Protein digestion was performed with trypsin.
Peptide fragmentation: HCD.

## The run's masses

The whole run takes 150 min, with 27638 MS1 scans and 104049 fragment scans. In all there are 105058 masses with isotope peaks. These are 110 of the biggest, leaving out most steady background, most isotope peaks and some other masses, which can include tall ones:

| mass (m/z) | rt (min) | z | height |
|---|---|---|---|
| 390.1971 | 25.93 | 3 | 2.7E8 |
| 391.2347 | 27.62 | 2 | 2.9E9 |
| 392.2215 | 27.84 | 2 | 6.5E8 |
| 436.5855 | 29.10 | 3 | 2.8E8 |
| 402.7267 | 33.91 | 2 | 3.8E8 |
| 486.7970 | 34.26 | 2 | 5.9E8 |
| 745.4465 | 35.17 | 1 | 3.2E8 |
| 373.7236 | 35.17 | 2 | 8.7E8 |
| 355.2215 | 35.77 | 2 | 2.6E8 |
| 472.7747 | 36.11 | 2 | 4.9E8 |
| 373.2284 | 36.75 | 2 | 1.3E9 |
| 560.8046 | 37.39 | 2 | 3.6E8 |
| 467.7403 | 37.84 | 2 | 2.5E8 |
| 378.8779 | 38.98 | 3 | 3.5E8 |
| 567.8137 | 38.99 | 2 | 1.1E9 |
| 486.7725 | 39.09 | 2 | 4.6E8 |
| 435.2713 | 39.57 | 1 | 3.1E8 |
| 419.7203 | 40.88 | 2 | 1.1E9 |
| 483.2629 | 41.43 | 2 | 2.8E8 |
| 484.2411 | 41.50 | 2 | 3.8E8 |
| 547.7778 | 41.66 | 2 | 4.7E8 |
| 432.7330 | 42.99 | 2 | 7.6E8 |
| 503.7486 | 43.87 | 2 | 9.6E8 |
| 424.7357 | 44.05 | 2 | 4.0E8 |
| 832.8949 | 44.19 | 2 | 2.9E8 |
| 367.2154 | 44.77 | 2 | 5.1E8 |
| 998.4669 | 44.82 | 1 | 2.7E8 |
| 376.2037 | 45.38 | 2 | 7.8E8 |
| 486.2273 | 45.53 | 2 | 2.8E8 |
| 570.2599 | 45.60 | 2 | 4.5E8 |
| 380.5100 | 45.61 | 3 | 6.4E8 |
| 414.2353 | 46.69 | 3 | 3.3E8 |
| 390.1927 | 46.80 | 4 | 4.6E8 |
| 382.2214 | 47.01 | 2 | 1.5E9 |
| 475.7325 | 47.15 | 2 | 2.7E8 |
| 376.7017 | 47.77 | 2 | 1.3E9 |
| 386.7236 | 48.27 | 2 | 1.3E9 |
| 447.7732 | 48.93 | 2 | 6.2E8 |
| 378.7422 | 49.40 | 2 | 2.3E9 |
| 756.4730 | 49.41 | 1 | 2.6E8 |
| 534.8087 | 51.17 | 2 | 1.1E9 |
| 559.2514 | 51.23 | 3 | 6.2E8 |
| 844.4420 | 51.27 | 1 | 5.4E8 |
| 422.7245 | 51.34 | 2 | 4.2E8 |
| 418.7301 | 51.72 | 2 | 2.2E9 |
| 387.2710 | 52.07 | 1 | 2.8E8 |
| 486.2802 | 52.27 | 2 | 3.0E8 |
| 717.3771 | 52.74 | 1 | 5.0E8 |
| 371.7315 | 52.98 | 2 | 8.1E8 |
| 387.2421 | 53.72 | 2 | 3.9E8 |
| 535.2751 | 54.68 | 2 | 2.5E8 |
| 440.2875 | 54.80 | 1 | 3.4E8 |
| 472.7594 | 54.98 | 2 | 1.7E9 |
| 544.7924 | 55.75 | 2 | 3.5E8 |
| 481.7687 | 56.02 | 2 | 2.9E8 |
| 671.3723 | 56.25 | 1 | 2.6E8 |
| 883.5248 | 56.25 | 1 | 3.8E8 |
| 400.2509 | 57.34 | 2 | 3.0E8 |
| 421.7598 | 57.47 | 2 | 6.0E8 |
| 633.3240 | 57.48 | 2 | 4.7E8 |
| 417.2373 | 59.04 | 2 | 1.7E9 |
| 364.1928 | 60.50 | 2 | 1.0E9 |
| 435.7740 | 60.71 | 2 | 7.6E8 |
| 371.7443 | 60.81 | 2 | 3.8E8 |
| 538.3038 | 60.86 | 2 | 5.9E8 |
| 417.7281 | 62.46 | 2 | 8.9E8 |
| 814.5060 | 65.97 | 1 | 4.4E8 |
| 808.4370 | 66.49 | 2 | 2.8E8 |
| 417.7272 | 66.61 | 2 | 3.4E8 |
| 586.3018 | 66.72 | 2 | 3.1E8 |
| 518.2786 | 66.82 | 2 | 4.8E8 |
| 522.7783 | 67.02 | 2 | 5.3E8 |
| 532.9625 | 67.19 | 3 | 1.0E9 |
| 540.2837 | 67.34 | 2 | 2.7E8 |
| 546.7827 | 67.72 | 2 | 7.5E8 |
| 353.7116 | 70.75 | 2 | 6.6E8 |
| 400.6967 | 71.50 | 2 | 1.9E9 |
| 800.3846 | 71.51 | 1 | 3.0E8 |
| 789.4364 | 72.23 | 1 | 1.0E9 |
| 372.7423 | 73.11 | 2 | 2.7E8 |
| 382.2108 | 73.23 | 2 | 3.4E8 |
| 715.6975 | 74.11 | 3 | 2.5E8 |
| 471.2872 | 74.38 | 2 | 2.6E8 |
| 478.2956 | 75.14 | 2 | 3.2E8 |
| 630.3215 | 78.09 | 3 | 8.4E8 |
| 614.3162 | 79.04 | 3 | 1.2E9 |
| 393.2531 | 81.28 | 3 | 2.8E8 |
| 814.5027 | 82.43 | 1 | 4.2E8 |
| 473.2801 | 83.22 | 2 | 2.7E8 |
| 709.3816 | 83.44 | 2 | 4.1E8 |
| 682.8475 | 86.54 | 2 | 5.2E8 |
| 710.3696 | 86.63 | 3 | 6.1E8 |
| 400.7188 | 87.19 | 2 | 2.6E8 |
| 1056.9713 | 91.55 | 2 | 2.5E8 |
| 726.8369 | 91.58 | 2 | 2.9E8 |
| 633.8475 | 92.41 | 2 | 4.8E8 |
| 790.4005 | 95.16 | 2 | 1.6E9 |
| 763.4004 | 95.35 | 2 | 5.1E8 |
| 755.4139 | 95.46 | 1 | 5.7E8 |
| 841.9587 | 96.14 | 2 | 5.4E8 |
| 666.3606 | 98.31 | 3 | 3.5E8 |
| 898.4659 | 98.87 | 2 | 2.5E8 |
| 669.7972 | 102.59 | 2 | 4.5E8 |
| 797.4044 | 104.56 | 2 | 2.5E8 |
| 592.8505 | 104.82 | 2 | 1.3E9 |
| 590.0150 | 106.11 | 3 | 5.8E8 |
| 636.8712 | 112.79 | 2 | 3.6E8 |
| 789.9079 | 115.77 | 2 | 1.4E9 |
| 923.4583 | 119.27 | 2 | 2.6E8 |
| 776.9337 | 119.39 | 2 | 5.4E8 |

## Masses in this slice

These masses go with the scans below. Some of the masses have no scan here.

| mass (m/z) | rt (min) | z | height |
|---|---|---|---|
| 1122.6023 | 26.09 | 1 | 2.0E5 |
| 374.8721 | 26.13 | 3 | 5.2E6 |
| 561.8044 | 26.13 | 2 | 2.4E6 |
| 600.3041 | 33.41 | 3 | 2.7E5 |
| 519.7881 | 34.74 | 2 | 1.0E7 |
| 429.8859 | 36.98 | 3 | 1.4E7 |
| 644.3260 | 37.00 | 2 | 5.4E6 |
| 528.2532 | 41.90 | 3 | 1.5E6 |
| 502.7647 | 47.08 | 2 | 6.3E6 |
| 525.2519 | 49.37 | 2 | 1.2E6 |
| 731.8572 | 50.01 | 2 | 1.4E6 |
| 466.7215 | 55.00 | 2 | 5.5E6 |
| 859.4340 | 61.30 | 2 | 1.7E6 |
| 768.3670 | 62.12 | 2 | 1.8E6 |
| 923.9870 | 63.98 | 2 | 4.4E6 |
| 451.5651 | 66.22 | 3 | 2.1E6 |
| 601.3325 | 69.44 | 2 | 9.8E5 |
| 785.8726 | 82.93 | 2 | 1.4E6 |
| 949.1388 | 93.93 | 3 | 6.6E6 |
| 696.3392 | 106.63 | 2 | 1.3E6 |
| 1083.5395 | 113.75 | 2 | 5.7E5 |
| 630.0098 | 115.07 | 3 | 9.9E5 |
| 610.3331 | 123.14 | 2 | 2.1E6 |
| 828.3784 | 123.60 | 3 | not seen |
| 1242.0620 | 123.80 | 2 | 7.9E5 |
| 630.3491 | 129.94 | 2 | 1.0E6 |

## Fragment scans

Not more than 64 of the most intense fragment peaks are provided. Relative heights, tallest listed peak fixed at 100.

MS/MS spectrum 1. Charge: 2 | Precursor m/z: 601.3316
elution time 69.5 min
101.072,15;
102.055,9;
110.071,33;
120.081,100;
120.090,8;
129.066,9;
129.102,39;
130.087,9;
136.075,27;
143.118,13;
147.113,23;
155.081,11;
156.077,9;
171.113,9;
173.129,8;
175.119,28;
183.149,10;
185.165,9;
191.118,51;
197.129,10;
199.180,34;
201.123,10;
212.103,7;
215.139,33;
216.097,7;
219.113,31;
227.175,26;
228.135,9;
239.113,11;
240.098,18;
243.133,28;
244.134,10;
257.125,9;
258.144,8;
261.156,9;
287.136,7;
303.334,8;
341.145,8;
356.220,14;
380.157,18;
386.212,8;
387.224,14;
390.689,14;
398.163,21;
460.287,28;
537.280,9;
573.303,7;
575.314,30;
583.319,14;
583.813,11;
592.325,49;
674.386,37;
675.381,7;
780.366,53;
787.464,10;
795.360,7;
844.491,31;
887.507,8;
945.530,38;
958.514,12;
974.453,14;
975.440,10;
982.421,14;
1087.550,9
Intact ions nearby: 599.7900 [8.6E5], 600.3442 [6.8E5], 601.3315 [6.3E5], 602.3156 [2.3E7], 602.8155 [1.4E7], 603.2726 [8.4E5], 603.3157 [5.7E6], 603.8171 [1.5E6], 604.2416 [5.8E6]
ID: QQTGLVDAITR
P(correct): 0.99
Marked peaks: 175.119 (y1); 460.287 (y4); 575.314 (y5); 674.386 (y6); 787.464 (y7); 844.491 (y8); 945.530 (y9); 257.125 (b2); 239.113 (b2-H2O); 240.098 (b2-NH3); 341.145 (b3-NH3); 398.163 (b4-NH3); 101.072 (a1); 592.325 (prec-H2O++); 287.136 (internal-QTG)

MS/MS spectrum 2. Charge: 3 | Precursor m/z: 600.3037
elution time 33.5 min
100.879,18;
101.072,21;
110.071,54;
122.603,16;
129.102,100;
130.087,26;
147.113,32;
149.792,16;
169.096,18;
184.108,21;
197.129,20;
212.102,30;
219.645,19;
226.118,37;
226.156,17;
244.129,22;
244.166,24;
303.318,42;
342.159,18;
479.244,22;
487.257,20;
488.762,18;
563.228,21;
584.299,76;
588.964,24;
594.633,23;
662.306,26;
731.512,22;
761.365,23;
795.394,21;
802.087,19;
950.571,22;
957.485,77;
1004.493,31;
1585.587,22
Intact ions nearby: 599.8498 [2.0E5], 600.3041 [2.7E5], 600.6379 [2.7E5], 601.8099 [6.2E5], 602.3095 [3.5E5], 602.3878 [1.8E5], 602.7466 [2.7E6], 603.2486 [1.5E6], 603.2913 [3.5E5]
ID: KPNLHGYGHPNPPNEK
P(correct): 0.90
Marked peaks: 147.113 (y1); 487.257 (y4); 244.129 (y4++); 584.299 (y5); 795.394 (y7); 226.156 (b2); 1004.493 (b9); 129.102 (y1-H2O); 130.087 (y1-NH3); 594.633 (prec-NH3+++); 110.071 (imm H)

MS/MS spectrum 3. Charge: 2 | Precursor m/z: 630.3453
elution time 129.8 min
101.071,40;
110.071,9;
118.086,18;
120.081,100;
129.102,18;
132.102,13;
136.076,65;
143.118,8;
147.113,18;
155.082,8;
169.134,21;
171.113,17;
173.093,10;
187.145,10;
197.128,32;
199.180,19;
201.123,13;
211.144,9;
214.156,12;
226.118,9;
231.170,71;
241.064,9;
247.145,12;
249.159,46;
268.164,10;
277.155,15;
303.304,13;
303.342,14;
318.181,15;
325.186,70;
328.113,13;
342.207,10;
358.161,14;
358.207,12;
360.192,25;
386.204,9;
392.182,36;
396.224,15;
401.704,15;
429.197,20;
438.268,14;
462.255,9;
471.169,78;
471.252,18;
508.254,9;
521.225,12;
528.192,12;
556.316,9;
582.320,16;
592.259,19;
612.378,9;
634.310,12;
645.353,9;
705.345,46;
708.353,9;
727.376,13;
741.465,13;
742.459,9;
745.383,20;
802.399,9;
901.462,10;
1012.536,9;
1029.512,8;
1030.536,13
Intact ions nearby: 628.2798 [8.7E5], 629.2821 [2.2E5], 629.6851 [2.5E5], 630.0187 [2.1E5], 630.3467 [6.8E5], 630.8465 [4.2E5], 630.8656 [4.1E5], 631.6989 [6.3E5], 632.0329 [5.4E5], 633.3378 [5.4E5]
ID: YIDLEAPVQIV
P(correct): 0.99
Marked peaks: 118.086 (y1); 231.170 (y2); 277.155 (b2); 392.182 (b3); 634.310 (b5); 705.345 (b6); 802.399 (b7); 901.462 (b8); 342.207 (y3-NH3); 249.159 (a2); 268.164 (internal-APV); 325.186 (internal-PVQ); 358.161 (internal-DLE); 396.224 (internal-APVQ); 429.197 (internal-DLEA); 438.268 (internal-PVQI); 101.071 (imm Q); 136.076 (imm Y)

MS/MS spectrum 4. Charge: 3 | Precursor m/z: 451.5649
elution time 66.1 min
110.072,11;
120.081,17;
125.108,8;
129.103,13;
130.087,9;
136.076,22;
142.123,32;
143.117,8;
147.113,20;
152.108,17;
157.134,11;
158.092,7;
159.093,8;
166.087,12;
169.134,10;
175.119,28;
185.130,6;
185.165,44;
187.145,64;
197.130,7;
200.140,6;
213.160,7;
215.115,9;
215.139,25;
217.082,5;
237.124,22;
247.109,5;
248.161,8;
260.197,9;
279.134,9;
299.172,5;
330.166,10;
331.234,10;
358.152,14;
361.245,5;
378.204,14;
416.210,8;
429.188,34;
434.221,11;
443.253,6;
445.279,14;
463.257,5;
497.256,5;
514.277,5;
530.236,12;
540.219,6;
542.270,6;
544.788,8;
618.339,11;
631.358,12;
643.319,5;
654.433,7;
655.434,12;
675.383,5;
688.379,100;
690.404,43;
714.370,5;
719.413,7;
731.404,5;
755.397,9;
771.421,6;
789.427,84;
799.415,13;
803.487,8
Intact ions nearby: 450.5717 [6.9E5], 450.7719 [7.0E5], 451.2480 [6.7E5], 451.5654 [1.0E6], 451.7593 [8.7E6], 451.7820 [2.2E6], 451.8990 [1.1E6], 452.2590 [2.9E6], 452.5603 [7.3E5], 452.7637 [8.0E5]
ID: TYYGIHC(cam)LAVR
P(correct): 0.90
Marked peaks: 175.119 (y1); 618.339 (y5); 755.397 (y6); 378.204 (y6++); 463.257 (y8++); 544.788 (y9++); 158.092 (y1-NH3); 247.109 (b2-H2O); 237.124 (a2); 110.072 (imm H); 136.076 (imm Y)

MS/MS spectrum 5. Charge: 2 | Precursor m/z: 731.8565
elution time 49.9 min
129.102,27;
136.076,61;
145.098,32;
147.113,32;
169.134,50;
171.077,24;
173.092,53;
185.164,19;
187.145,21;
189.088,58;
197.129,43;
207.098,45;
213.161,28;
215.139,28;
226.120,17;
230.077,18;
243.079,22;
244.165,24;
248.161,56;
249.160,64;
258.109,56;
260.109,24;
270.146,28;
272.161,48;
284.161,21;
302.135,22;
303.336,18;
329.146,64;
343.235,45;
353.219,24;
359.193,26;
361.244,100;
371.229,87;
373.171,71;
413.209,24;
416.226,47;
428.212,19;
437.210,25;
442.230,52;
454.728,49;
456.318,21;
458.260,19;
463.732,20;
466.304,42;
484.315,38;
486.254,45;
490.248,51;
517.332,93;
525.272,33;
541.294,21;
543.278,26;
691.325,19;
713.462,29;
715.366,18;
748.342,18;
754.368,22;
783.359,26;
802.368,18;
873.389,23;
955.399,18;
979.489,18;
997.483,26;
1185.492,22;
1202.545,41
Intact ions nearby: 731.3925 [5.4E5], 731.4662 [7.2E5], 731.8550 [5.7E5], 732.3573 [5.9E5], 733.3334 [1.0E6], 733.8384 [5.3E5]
ID: TAPVSSTAGPQTASTS
P(correct): 0.90
Marked peaks: 207.098 (y2); 691.325 (y7); 748.342 (y8); 173.092 (b2); 270.146 (b3); 543.278 (b6); 715.366 (b8); 997.483 (b11); 189.088 (y2-H2O); 802.368 (y9-NH3); 525.272 (b6-H2O); 754.368 (b9-H2O); 979.489 (b11-H2O); 145.098 (a2)

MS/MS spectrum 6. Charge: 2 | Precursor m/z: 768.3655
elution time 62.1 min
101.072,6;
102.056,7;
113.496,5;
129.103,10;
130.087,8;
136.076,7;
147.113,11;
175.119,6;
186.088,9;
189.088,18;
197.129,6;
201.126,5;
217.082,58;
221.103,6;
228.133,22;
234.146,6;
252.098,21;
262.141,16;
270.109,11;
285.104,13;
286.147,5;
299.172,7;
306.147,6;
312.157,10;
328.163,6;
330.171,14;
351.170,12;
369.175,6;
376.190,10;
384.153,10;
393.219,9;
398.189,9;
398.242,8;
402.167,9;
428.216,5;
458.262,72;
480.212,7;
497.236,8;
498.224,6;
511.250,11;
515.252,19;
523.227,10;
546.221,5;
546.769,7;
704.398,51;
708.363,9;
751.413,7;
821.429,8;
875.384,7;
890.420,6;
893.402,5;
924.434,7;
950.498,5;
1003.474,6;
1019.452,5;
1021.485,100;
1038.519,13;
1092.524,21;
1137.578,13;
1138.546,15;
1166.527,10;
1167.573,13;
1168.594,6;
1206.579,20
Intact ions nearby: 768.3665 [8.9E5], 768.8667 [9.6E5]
ID: SEINAPSESYPVDK
P(correct): 0.99
Marked peaks: 147.113 (y1); 262.141 (y2); 458.262 (y4); 708.363 (y6); 924.434 (y8); 1021.485 (y9); 511.250 (y9++); 1092.524 (y10); 546.769 (y10++); 1206.579 (y11); 217.082 (b2); 330.171 (b3); 515.252 (b5); 129.103 (y1-H2O); 130.087 (y1-NH3); 1003.474 (y9-H2O); 312.157 (b3-H2O); 497.236 (b5-H2O); 498.224 (b5-NH3); 189.088 (a2); 186.088 (internal-NA); 197.129 (internal-PV); 228.133 (internal-IN); 299.172 (internal-INA); 428.216 (internal-EINA); 102.056 (imm E); 136.076 (imm Y)

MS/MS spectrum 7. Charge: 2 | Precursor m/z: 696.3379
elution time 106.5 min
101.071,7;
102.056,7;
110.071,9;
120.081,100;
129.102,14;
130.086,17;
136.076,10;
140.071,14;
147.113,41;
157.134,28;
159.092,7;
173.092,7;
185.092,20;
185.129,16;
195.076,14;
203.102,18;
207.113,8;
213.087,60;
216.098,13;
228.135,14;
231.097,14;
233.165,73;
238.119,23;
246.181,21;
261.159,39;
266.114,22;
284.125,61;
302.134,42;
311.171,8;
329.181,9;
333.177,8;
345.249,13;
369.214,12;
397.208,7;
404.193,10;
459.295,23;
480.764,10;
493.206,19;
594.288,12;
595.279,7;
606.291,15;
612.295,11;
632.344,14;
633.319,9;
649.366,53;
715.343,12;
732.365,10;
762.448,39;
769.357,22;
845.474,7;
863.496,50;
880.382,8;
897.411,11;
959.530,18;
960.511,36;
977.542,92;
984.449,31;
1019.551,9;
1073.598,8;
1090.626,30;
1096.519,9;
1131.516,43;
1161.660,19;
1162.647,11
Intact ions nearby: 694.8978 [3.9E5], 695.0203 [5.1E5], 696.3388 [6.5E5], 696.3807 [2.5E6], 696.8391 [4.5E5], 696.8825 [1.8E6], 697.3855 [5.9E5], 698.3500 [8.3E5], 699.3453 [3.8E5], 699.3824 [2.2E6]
ID: FLFSQYLC(cam)GEK
P(correct): 0.99
Marked peaks: 147.113 (y1); 333.177 (y3); 493.206 (y4); 606.291 (y5); 769.357 (y6); 897.411 (y7); 984.449 (y8); 1131.516 (y9); 261.159 (b2); 129.102 (y1-H2O); 130.086 (y1-NH3); 880.382 (y7-NH3); 233.165 (a2); 101.071 (imm Q); 102.056 (imm E); 120.081 (imm F); 136.076 (imm Y)

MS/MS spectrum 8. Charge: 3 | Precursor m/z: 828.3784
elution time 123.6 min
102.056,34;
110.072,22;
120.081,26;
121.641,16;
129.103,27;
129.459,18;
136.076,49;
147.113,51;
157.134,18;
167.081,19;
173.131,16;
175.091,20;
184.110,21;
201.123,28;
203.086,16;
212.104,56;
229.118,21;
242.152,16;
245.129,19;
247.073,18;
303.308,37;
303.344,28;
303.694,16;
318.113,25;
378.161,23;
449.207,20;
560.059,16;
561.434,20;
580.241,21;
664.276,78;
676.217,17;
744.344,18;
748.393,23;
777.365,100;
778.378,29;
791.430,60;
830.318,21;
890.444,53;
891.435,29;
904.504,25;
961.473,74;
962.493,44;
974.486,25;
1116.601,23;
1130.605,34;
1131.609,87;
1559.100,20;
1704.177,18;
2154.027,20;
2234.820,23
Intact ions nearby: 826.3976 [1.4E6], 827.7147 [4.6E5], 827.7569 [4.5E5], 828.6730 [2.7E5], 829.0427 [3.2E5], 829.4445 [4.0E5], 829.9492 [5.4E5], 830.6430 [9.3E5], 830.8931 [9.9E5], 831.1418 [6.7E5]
ID: AMDYVLDDNADEGLALLDESDAK
P(correct): 0.90
Marked peaks: 147.113 (y1); 664.276 (y6); 777.365 (y7); 890.444 (y8); 961.473 (y9); 1131.609 (y11); 203.086 (b2); 318.113 (b3); 580.241 (b5); 129.103 (y1-H2O); 201.123 (y2-NH3); 175.091 (a2); 242.152 (internal-GLA); 102.056 (imm E); 136.076 (imm Y)

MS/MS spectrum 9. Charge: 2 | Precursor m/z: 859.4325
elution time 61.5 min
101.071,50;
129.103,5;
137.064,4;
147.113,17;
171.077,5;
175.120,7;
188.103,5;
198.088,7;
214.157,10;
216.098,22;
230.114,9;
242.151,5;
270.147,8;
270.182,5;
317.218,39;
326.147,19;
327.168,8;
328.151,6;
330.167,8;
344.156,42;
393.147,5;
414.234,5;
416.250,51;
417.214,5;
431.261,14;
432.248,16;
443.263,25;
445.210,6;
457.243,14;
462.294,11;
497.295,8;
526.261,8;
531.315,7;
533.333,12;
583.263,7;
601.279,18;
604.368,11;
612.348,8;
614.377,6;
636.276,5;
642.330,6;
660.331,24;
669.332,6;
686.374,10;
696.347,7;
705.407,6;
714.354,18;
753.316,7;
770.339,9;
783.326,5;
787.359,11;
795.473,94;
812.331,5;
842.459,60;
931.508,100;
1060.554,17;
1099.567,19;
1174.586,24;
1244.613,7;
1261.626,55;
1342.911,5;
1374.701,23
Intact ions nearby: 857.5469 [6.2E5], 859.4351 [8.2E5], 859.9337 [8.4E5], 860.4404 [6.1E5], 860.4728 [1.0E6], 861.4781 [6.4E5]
ID: NTQLSNEPETAATTIK
P(correct): 0.99
Marked peaks: 147.113 (y1); 462.294 (y4); 533.333 (y5); 604.368 (y6); 705.407 (y7); 931.508 (y9); 1060.554 (y10); 1174.586 (y11); 1261.626 (y12); 1374.701 (y13); 216.098 (b2); 344.156 (b3); 457.243 (b4); 787.359 (b7); 129.103 (y1-H2O); 1244.613 (y12-NH3); 198.088 (b2-H2O); 326.147 (b3-H2O); 526.261 (b5-H2O); 770.339 (b7-NH3); 188.103 (a2); 214.157 (internal-QL-CO); 230.114 (internal-TQ); 242.151 (internal-QL); 328.151 (internal-PET); 101.071 (imm Q)

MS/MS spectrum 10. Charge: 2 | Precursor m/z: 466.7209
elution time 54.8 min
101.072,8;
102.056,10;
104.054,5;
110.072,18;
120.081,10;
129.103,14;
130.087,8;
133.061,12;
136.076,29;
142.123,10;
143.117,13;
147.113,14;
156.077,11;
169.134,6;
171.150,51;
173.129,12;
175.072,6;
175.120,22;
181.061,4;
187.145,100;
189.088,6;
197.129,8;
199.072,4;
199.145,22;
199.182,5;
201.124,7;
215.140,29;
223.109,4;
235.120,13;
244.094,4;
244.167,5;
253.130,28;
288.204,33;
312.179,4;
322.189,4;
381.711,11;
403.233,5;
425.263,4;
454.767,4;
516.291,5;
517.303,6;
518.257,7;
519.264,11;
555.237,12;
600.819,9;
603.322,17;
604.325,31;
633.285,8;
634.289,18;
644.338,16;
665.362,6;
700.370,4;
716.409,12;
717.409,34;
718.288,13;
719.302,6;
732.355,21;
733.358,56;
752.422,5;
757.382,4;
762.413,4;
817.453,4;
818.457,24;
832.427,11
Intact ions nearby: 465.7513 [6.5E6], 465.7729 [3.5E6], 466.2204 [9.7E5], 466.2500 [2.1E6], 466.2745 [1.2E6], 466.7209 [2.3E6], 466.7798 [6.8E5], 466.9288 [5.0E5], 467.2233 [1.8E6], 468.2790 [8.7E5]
ID: TLYGMNPH
P(correct): 0.70
Marked peaks: 156.077 (y1); 253.130 (y2); 555.237 (y5); 215.140 (b2); 235.120 (y2-H2O); 197.129 (b2-H2O); 187.145 (a2); 104.054 (imm M); 110.072 (imm H); 136.076 (imm Y)

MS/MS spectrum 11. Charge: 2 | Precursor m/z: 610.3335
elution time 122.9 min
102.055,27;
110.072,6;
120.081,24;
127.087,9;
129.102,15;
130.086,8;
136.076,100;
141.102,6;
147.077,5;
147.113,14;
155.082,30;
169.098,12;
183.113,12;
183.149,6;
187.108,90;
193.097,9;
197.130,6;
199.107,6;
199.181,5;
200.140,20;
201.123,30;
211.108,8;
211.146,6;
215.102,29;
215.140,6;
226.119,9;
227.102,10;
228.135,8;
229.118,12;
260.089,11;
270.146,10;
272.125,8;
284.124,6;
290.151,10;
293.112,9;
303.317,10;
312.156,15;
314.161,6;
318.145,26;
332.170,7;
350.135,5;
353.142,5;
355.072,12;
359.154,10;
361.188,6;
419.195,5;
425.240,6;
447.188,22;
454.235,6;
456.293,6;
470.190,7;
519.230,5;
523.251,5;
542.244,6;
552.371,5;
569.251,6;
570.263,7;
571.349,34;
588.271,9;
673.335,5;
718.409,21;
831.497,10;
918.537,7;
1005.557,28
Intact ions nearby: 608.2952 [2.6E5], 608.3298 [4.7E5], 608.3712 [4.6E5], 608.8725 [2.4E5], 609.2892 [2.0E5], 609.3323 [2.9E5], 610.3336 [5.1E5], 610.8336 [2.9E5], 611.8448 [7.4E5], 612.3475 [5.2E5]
ID: DVSSLFPDVLK
P(correct): 0.99
Marked peaks: 147.113 (y1); 571.349 (y5); 718.409 (y6); 831.497 (y7); 918.537 (y8); 1005.557 (y9); 215.102 (b2); 129.102 (y1-H2O); 130.086 (y1-NH3); 284.124 (b3-H2O); 187.108 (a2); 312.156 (internal-PDV); 425.240 (internal-PDVL); 120.081 (imm F)

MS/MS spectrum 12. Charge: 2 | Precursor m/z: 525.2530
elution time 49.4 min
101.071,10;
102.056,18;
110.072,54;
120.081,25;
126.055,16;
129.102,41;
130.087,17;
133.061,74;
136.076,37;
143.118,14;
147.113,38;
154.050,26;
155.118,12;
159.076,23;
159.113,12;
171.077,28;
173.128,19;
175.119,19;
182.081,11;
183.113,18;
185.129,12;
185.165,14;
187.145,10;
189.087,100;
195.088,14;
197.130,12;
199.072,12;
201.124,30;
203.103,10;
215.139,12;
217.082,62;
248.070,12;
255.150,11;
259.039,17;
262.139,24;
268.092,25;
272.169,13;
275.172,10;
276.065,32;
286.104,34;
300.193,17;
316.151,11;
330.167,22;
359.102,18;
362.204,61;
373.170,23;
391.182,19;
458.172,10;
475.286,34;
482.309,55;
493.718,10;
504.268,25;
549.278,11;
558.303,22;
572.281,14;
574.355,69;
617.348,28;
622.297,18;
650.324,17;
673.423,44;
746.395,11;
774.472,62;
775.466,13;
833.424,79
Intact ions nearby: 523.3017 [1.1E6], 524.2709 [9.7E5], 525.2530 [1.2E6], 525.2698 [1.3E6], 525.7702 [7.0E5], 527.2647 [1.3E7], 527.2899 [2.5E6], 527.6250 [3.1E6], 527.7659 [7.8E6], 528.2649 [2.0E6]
ID: SESELLEDK
P(correct): 0.99
Marked peaks: 147.113 (y1); 262.139 (y2); 391.182 (y3); 504.268 (y4); 617.348 (y5); 746.395 (y6); 833.424 (y7); 217.082 (b2); 129.102 (y1-H2O); 130.087 (y1-NH3); 373.170 (y3-H2O); 199.072 (b2-H2O); 286.104 (b3-H2O); 189.087 (a2); 330.167 (internal-SEL); 102.056 (imm E)

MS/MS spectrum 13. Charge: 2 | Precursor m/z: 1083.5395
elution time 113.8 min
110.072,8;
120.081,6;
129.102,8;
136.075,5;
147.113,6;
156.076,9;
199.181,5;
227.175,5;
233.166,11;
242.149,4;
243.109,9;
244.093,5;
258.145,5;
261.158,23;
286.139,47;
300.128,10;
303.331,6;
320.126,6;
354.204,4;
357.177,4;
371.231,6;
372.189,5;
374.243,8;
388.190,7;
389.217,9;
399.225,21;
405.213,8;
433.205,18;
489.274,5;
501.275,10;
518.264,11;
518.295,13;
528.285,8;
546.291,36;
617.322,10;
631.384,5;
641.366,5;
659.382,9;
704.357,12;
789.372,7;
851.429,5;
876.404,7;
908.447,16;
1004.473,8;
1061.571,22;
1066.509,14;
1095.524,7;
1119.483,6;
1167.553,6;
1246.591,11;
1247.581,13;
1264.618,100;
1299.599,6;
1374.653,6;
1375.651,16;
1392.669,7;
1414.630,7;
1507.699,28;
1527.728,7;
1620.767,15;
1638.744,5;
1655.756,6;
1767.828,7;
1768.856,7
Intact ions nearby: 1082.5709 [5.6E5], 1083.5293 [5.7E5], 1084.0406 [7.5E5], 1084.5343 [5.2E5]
ID: GDLLFIDQPTGTGFSVEQNK
P(correct): 0.99
Marked peaks: 147.113 (y1); 261.158 (y2); 389.217 (y3); 518.264 (y4); 617.322 (y5); 704.357 (y6); 851.429 (y7); 908.447 (y8); 1066.509 (y10); 1167.553 (y11); 1264.618 (y12); 1392.669 (y13); 1507.699 (y14); 1620.767 (y15); 1767.828 (y16); 286.139 (b3); 399.225 (b4); 546.291 (b5); 659.382 (b6); 129.102 (y1-H2O); 372.189 (y3-NH3); 1246.591 (y12-H2O); 1247.581 (y12-NH3); 1374.653 (y13-H2O); 1375.651 (y13-NH3); 528.285 (b5-H2O); 641.366 (b6-H2O); 258.145 (a3); 371.231 (a4); 518.295 (a5); 631.384 (a6); 199.181 (internal-LL-CO); 227.175 (internal-LL); 243.109 (internal-QN); 244.093 (internal-DQ); 357.177 (internal-IDQ); 374.243 (internal-LLF); 489.274 (internal-DLLF); 120.081 (imm F)

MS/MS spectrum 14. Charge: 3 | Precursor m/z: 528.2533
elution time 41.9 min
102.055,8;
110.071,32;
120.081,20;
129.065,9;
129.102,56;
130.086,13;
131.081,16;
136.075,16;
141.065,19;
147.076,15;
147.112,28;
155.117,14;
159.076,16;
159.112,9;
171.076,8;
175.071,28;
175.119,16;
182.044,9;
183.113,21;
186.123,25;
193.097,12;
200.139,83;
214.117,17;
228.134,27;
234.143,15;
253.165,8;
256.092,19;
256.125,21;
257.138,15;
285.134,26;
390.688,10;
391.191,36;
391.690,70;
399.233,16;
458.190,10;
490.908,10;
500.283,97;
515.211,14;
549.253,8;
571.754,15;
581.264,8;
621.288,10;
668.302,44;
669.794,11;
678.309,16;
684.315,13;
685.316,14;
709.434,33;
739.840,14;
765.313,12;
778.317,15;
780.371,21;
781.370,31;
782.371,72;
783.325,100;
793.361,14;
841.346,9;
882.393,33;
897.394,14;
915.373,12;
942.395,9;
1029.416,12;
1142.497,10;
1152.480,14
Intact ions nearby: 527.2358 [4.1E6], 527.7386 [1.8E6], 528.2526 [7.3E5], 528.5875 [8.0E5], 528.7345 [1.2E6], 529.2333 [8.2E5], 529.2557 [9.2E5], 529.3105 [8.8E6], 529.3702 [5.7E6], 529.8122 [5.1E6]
ID: NLNVINHNDDEASK
P(correct): 0.99
Marked peaks: 147.112 (y1); 234.143 (y2); 549.253 (y5); 778.317 (y7); 915.373 (y8); 458.190 (y8++); 1029.416 (y9); 515.211 (y9++); 1142.497 (y10); 571.754 (y10++); 621.288 (y11++); 678.309 (y12++); 228.134 (b2); 129.102 (y1-H2O); 130.086 (y1-NH3); 669.794 (y12-NH3++); 200.139 (a2); 102.055 (imm E); 110.071 (imm H)

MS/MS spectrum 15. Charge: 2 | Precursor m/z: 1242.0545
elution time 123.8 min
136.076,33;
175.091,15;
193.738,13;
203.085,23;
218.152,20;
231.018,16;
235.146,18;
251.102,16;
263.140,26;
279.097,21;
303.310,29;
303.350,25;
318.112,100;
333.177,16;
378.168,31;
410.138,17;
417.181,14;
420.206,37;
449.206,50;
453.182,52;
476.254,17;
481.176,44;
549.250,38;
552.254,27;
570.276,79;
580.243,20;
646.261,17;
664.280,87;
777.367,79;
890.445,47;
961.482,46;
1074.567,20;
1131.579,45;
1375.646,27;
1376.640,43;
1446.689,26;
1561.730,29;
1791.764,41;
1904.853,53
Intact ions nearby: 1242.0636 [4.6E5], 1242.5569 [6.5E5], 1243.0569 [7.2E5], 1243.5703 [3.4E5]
Same neutral mass as scan 8, in a different charge state and at about the same time. Shared peaks include that scan's b2, b3, b5, y6, y7, y8 and y9.
ID: AMDYVLDDNADEGLALLDESDAK
P(correct): 0.99
Marked peaks: 218.152 (y2); 333.177 (y3); 420.206 (y4); 549.250 (y5); 664.280 (y6); 777.367 (y7); 890.445 (y8); 961.482 (y9); 1074.567 (y10); 1131.579 (y11); 1375.646 (y13); 1446.689 (y14); 203.085 (b2); 318.112 (b3); 481.176 (b4); 580.243 (b5); 646.261 (y6-H2O); 175.091 (a2); 453.182 (a4); 251.102 (internal-DY-CO); 263.140 (internal-YV); 279.097 (internal-DY); 378.168 (internal-DYV); 410.138 (internal-MDY); 136.076 (imm Y); 1376.640 (y13 isotope)

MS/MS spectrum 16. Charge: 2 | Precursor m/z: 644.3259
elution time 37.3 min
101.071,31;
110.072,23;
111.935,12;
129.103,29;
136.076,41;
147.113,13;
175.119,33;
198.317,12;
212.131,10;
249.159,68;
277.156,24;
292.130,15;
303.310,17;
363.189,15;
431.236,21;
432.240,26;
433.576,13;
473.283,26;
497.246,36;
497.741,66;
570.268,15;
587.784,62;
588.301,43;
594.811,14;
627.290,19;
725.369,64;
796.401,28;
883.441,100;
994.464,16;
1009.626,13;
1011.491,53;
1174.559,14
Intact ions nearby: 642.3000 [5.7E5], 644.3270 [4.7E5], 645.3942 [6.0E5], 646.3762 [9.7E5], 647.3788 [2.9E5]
ID: IYQSAHDAINR
P(correct): 0.99
Marked peaks: 175.119 (y1); 473.283 (y4); 588.301 (y5); 725.369 (y6); 363.189 (y6++); 796.401 (y7); 883.441 (y8); 1011.491 (y9); 1174.559 (y10); 587.784 (y10++); 277.156 (b2); 994.464 (y9-NH3); 497.246 (y9-H2O++); 497.741 (y9-NH3++); 249.159 (a2); 292.130 (internal-YQ); 101.071 (imm Q); 110.072 (imm H); 136.076 (imm Y)

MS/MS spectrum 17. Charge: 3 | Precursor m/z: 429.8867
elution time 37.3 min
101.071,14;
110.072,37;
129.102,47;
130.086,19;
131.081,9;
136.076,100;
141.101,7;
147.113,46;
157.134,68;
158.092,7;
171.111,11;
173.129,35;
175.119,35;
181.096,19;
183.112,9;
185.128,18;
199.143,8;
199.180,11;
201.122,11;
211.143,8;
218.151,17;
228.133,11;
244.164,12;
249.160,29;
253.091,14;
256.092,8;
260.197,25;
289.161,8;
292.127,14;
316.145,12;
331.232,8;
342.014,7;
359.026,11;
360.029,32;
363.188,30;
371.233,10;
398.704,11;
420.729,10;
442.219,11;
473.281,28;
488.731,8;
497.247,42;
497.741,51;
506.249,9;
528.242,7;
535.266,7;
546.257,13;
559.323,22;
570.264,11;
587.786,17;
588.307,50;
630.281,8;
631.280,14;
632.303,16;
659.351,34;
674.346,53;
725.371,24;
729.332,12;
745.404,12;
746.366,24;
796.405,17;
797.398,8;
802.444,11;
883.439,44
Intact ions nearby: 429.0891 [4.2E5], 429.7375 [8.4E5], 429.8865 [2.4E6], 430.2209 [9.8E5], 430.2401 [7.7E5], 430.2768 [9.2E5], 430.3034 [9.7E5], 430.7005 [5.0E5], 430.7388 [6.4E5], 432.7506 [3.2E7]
Same neutral mass as scan 16, at another charge and at about the same time. Shared peaks include scan 16's y1, y4, y5, y6, y6++, y7, y8 and y10++.
ID: IYQSAHDAINR
P(correct): 0.99
Marked peaks: 175.119 (y1); 289.161 (y2); 473.281 (y4); 588.307 (y5); 725.371 (y6); 363.188 (y6++); 796.405 (y7); 398.704 (y7++); 883.439 (y8); 442.219 (y8++); 506.249 (y9++); 587.786 (y10++); 158.092 (y1-NH3); 497.247 (y9-H2O++); 497.741 (y9-NH3++); 546.257 (b5-NH3); 249.160 (a2); 157.134 (internal-AI-CO); 185.128 (internal-AI); 228.133 (internal-IN); 253.091 (internal-HD); 292.127 (internal-YQ); 101.071 (imm Q); 110.072 (imm H); 136.076 (imm Y)

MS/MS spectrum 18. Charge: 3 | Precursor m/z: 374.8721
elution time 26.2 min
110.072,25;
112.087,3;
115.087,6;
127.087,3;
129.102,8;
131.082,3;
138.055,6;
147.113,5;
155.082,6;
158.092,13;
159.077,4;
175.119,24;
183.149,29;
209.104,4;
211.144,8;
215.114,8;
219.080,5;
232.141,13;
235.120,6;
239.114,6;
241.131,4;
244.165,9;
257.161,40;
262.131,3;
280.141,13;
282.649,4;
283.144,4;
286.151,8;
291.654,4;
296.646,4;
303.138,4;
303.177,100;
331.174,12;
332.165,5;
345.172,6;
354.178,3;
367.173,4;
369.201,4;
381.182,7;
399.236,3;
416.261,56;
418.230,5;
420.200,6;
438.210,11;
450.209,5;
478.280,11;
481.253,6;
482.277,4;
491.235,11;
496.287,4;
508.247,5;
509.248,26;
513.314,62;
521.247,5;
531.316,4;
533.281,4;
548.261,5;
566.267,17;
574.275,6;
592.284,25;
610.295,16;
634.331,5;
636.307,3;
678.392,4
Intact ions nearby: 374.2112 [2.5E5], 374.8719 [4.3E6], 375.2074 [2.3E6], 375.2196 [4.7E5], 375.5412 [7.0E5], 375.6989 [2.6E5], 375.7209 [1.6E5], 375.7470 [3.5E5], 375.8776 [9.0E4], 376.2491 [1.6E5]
ID: AAHTGATPIAGR
P(correct): 0.99
Marked peaks: 175.119 (y1); 232.141 (y2); 303.177 (y3); 416.261 (y4); 513.314 (y5); 257.161 (y5++); 280.141 (b3); 438.210 (b5); 509.248 (b6); 610.295 (b7); 354.178 (b8++); 158.092 (y1-NH3); 215.114 (y2-NH3); 286.151 (y3-NH3); 399.236 (y4-NH3); 496.287 (y5-NH3); 262.131 (b3-H2O); 420.200 (b5-H2O); 491.235 (b6-H2O); 592.284 (b7-H2O); 296.646 (b7-H2O++); 345.172 (b8-H2O++); 115.087 (a2); 481.253 (a6); 369.201 (prec-NH3+++); 131.082 (internal-TG-CO); 159.077 (internal-TG); 183.149 (internal-PI-CO); 209.104 (internal-AH); 211.144 (internal-PI); 239.114 (internal-HT); 367.173 (internal-AHTG); 110.072 (imm H); 112.087 (imm R-NH3)

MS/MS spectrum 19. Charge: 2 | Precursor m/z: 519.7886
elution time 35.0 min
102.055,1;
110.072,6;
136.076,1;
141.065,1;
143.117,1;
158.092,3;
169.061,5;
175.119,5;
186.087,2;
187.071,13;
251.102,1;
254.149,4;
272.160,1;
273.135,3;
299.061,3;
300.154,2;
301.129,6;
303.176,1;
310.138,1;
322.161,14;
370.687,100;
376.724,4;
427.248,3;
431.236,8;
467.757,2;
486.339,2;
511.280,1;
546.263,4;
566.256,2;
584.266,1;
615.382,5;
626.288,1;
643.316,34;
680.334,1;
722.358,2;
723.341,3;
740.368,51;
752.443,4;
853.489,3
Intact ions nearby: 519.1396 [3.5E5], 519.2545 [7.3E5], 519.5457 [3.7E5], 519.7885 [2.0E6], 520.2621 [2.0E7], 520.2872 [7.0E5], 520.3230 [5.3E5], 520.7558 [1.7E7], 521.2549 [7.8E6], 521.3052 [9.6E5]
ID: NATHELVVR
P(correct): 0.90
Marked peaks: 175.119 (y1); 486.339 (y4); 615.382 (y5); 752.443 (y6); 376.724 (y6++); 853.489 (y7); 427.248 (y7++); 186.087 (b2); 169.061 (b2-NH3); 158.092 (a2); 102.055 (imm E); 110.072 (imm H)

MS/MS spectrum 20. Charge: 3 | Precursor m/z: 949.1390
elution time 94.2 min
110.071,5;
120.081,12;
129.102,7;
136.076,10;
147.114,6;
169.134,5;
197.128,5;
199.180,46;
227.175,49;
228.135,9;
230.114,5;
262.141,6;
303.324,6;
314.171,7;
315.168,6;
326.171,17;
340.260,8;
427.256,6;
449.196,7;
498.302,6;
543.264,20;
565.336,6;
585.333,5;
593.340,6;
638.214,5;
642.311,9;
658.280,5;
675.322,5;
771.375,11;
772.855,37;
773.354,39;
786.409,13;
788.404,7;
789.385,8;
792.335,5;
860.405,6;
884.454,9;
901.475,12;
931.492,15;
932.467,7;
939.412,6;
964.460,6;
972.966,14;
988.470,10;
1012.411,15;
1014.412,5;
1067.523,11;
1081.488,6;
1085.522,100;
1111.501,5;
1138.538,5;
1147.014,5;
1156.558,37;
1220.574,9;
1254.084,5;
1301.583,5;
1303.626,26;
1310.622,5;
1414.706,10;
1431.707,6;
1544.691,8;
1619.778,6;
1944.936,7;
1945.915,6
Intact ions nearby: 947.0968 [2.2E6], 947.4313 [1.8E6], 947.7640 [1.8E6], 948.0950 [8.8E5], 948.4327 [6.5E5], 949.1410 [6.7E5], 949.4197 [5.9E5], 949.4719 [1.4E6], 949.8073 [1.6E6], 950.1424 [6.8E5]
ID: IILNSSC(cam)LPVESTQFAPSDSNSHTLK
P(correct): 0.99
Marked peaks: 147.114 (y1); 498.302 (y4); 585.333 (y5); 786.409 (y7); 988.470 (y9); 1085.522 (y10); 543.264 (y10++); 1156.558 (y11); 1303.626 (y12); 1431.707 (y13); 1619.778 (y15); 972.966 (y18++); 227.175 (b2); 340.260 (b3); 788.404 (b7); 901.475 (b8); 1414.706 (b13); 1944.936 (b18); 129.102 (y1-H2O); 1067.523 (y10-H2O); 1138.538 (y11-H2O); 964.460 (y18-NH3++); 1301.583 (y24-NH3++); 771.375 (b7-NH3); 884.454 (b8-NH3); 199.180 (a2); 169.134 (internal-PV-CO); 197.128 (internal-PV); 228.135 (internal-LN); 230.114 (internal-TQ); 315.168 (internal-LNS); 326.171 (internal-PVE); 642.311 (internal-PVESTQ); 110.071 (imm H); 120.081 (imm F)

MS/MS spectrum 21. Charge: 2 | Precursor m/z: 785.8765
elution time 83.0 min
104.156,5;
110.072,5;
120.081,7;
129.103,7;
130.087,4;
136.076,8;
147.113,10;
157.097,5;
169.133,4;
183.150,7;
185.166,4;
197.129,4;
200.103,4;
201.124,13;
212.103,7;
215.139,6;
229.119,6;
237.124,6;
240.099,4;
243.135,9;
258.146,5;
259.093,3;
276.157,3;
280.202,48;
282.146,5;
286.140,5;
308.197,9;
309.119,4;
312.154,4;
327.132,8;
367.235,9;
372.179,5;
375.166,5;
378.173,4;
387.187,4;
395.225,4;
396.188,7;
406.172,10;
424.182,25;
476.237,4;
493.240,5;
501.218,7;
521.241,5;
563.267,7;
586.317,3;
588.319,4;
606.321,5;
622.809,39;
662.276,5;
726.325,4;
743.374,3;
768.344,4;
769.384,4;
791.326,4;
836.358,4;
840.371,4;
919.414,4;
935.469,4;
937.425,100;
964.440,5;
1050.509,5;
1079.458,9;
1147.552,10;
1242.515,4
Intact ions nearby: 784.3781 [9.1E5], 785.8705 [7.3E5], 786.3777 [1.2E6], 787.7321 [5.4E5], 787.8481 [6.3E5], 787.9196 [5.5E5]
ID: (pyro)-QQSPPIPNYSAEEK
P(correct): 0.99
Marked peaks: 147.113 (y1); 276.157 (y2); 476.237 (y4); 563.267 (y5); 726.325 (y6); 840.371 (y7); 937.425 (y8); 1050.509 (y9); 1147.552 (y10); 622.809 (y11++); 240.099 (b2); 327.132 (b3); 424.182 (b4); 521.241 (b5); 129.103 (y1-H2O); 130.087 (y1-NH3); 258.146 (y2-H2O); 387.187 (y3-H2O); 919.414 (y8-H2O); 309.119 (b3-H2O); 406.172 (b4-H2O); 212.103 (a2); 396.188 (a4); 493.240 (a5); 259.093 (internal-EE); 282.146 (internal-SPP); 308.197 (internal-PPI); 375.166 (internal-PNY); 662.276 (internal-PNYSAE); 136.076 (imm Y)

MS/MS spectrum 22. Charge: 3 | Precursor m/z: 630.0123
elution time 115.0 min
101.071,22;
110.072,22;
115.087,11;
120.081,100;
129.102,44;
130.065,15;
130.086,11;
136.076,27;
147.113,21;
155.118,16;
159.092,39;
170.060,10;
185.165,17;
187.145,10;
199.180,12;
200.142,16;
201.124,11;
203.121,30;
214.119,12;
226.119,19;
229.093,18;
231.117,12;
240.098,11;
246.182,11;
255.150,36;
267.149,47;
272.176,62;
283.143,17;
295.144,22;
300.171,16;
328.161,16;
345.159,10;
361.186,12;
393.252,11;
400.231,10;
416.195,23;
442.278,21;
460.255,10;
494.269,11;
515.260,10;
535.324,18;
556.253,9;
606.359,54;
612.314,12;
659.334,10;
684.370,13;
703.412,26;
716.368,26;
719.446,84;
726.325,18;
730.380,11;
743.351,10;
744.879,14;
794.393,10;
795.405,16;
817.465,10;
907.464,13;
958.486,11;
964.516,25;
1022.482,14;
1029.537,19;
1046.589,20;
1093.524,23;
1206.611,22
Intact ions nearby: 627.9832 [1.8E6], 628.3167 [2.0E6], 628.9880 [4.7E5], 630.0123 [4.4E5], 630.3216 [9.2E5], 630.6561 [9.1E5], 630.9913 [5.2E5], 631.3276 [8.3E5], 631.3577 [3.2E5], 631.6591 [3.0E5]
ID: VMNAVNNVNNVIAAAFVK
P(correct): 0.99
Marked peaks: 147.113 (y1); 246.182 (y2); 393.252 (y3); 535.324 (y5); 606.359 (y6); 719.446 (y7); 1046.589 (y10); 231.117 (b2); 345.159 (b3); 416.195 (b4); 515.260 (b5); 743.351 (b7); 129.102 (y1-H2O); 130.086 (y1-NH3); 726.325 (b7-NH3); 203.121 (a2); 214.119 (internal-AAA); 328.161 (internal-VNN); 361.186 (internal-AAAF); 120.081 (imm F)

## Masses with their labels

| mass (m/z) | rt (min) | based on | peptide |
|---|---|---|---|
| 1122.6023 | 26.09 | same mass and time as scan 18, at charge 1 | AAHTGATPIAGR |
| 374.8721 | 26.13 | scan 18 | AAHTGATPIAGR |
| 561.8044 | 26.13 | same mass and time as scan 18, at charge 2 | AAHTGATPIAGR |
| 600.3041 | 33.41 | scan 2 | KPNLHGYGHPNPPNEK |
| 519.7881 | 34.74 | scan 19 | NATHELVVR |
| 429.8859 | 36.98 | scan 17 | IYQSAHDAINR |
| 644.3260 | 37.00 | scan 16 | IYQSAHDAINR |
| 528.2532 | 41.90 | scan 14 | NLNVINHNDDEASK |
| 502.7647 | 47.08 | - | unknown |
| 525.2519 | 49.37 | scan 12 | SESELLEDK |
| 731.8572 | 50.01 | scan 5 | TAPVSSTAGPQTASTS |
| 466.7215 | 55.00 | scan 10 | TLYGMNPH (uncertain) |
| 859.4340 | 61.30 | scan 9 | NTQLSNEPETAATTIK |
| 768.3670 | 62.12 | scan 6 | SEINAPSESYPVDK |
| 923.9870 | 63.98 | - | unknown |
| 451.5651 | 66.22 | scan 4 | TYYGIHC(cam)LAVR |
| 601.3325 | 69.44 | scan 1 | QQTGLVDAITR |
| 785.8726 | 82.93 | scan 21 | (pyro)-QQSPPIPNYSAEEK |
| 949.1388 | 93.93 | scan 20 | IILNSSC(cam)LPVESTQFAPSDSNSHTLK |
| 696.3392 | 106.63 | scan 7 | FLFSQYLC(cam)GEK |
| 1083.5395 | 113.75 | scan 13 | GDLLFIDQPTGTGFSVEQNK |
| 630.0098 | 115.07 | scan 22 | VMNAVNNVNNVIAAAFVK |
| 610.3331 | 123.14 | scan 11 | DVSSLFPDVLK |
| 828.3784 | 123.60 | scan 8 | AMDYVLDDNADEGLALLDESDAK |
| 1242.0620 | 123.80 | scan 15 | AMDYVLDDNADEGLALLDESDAK |
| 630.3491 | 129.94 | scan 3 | YIDLEAPVQIV |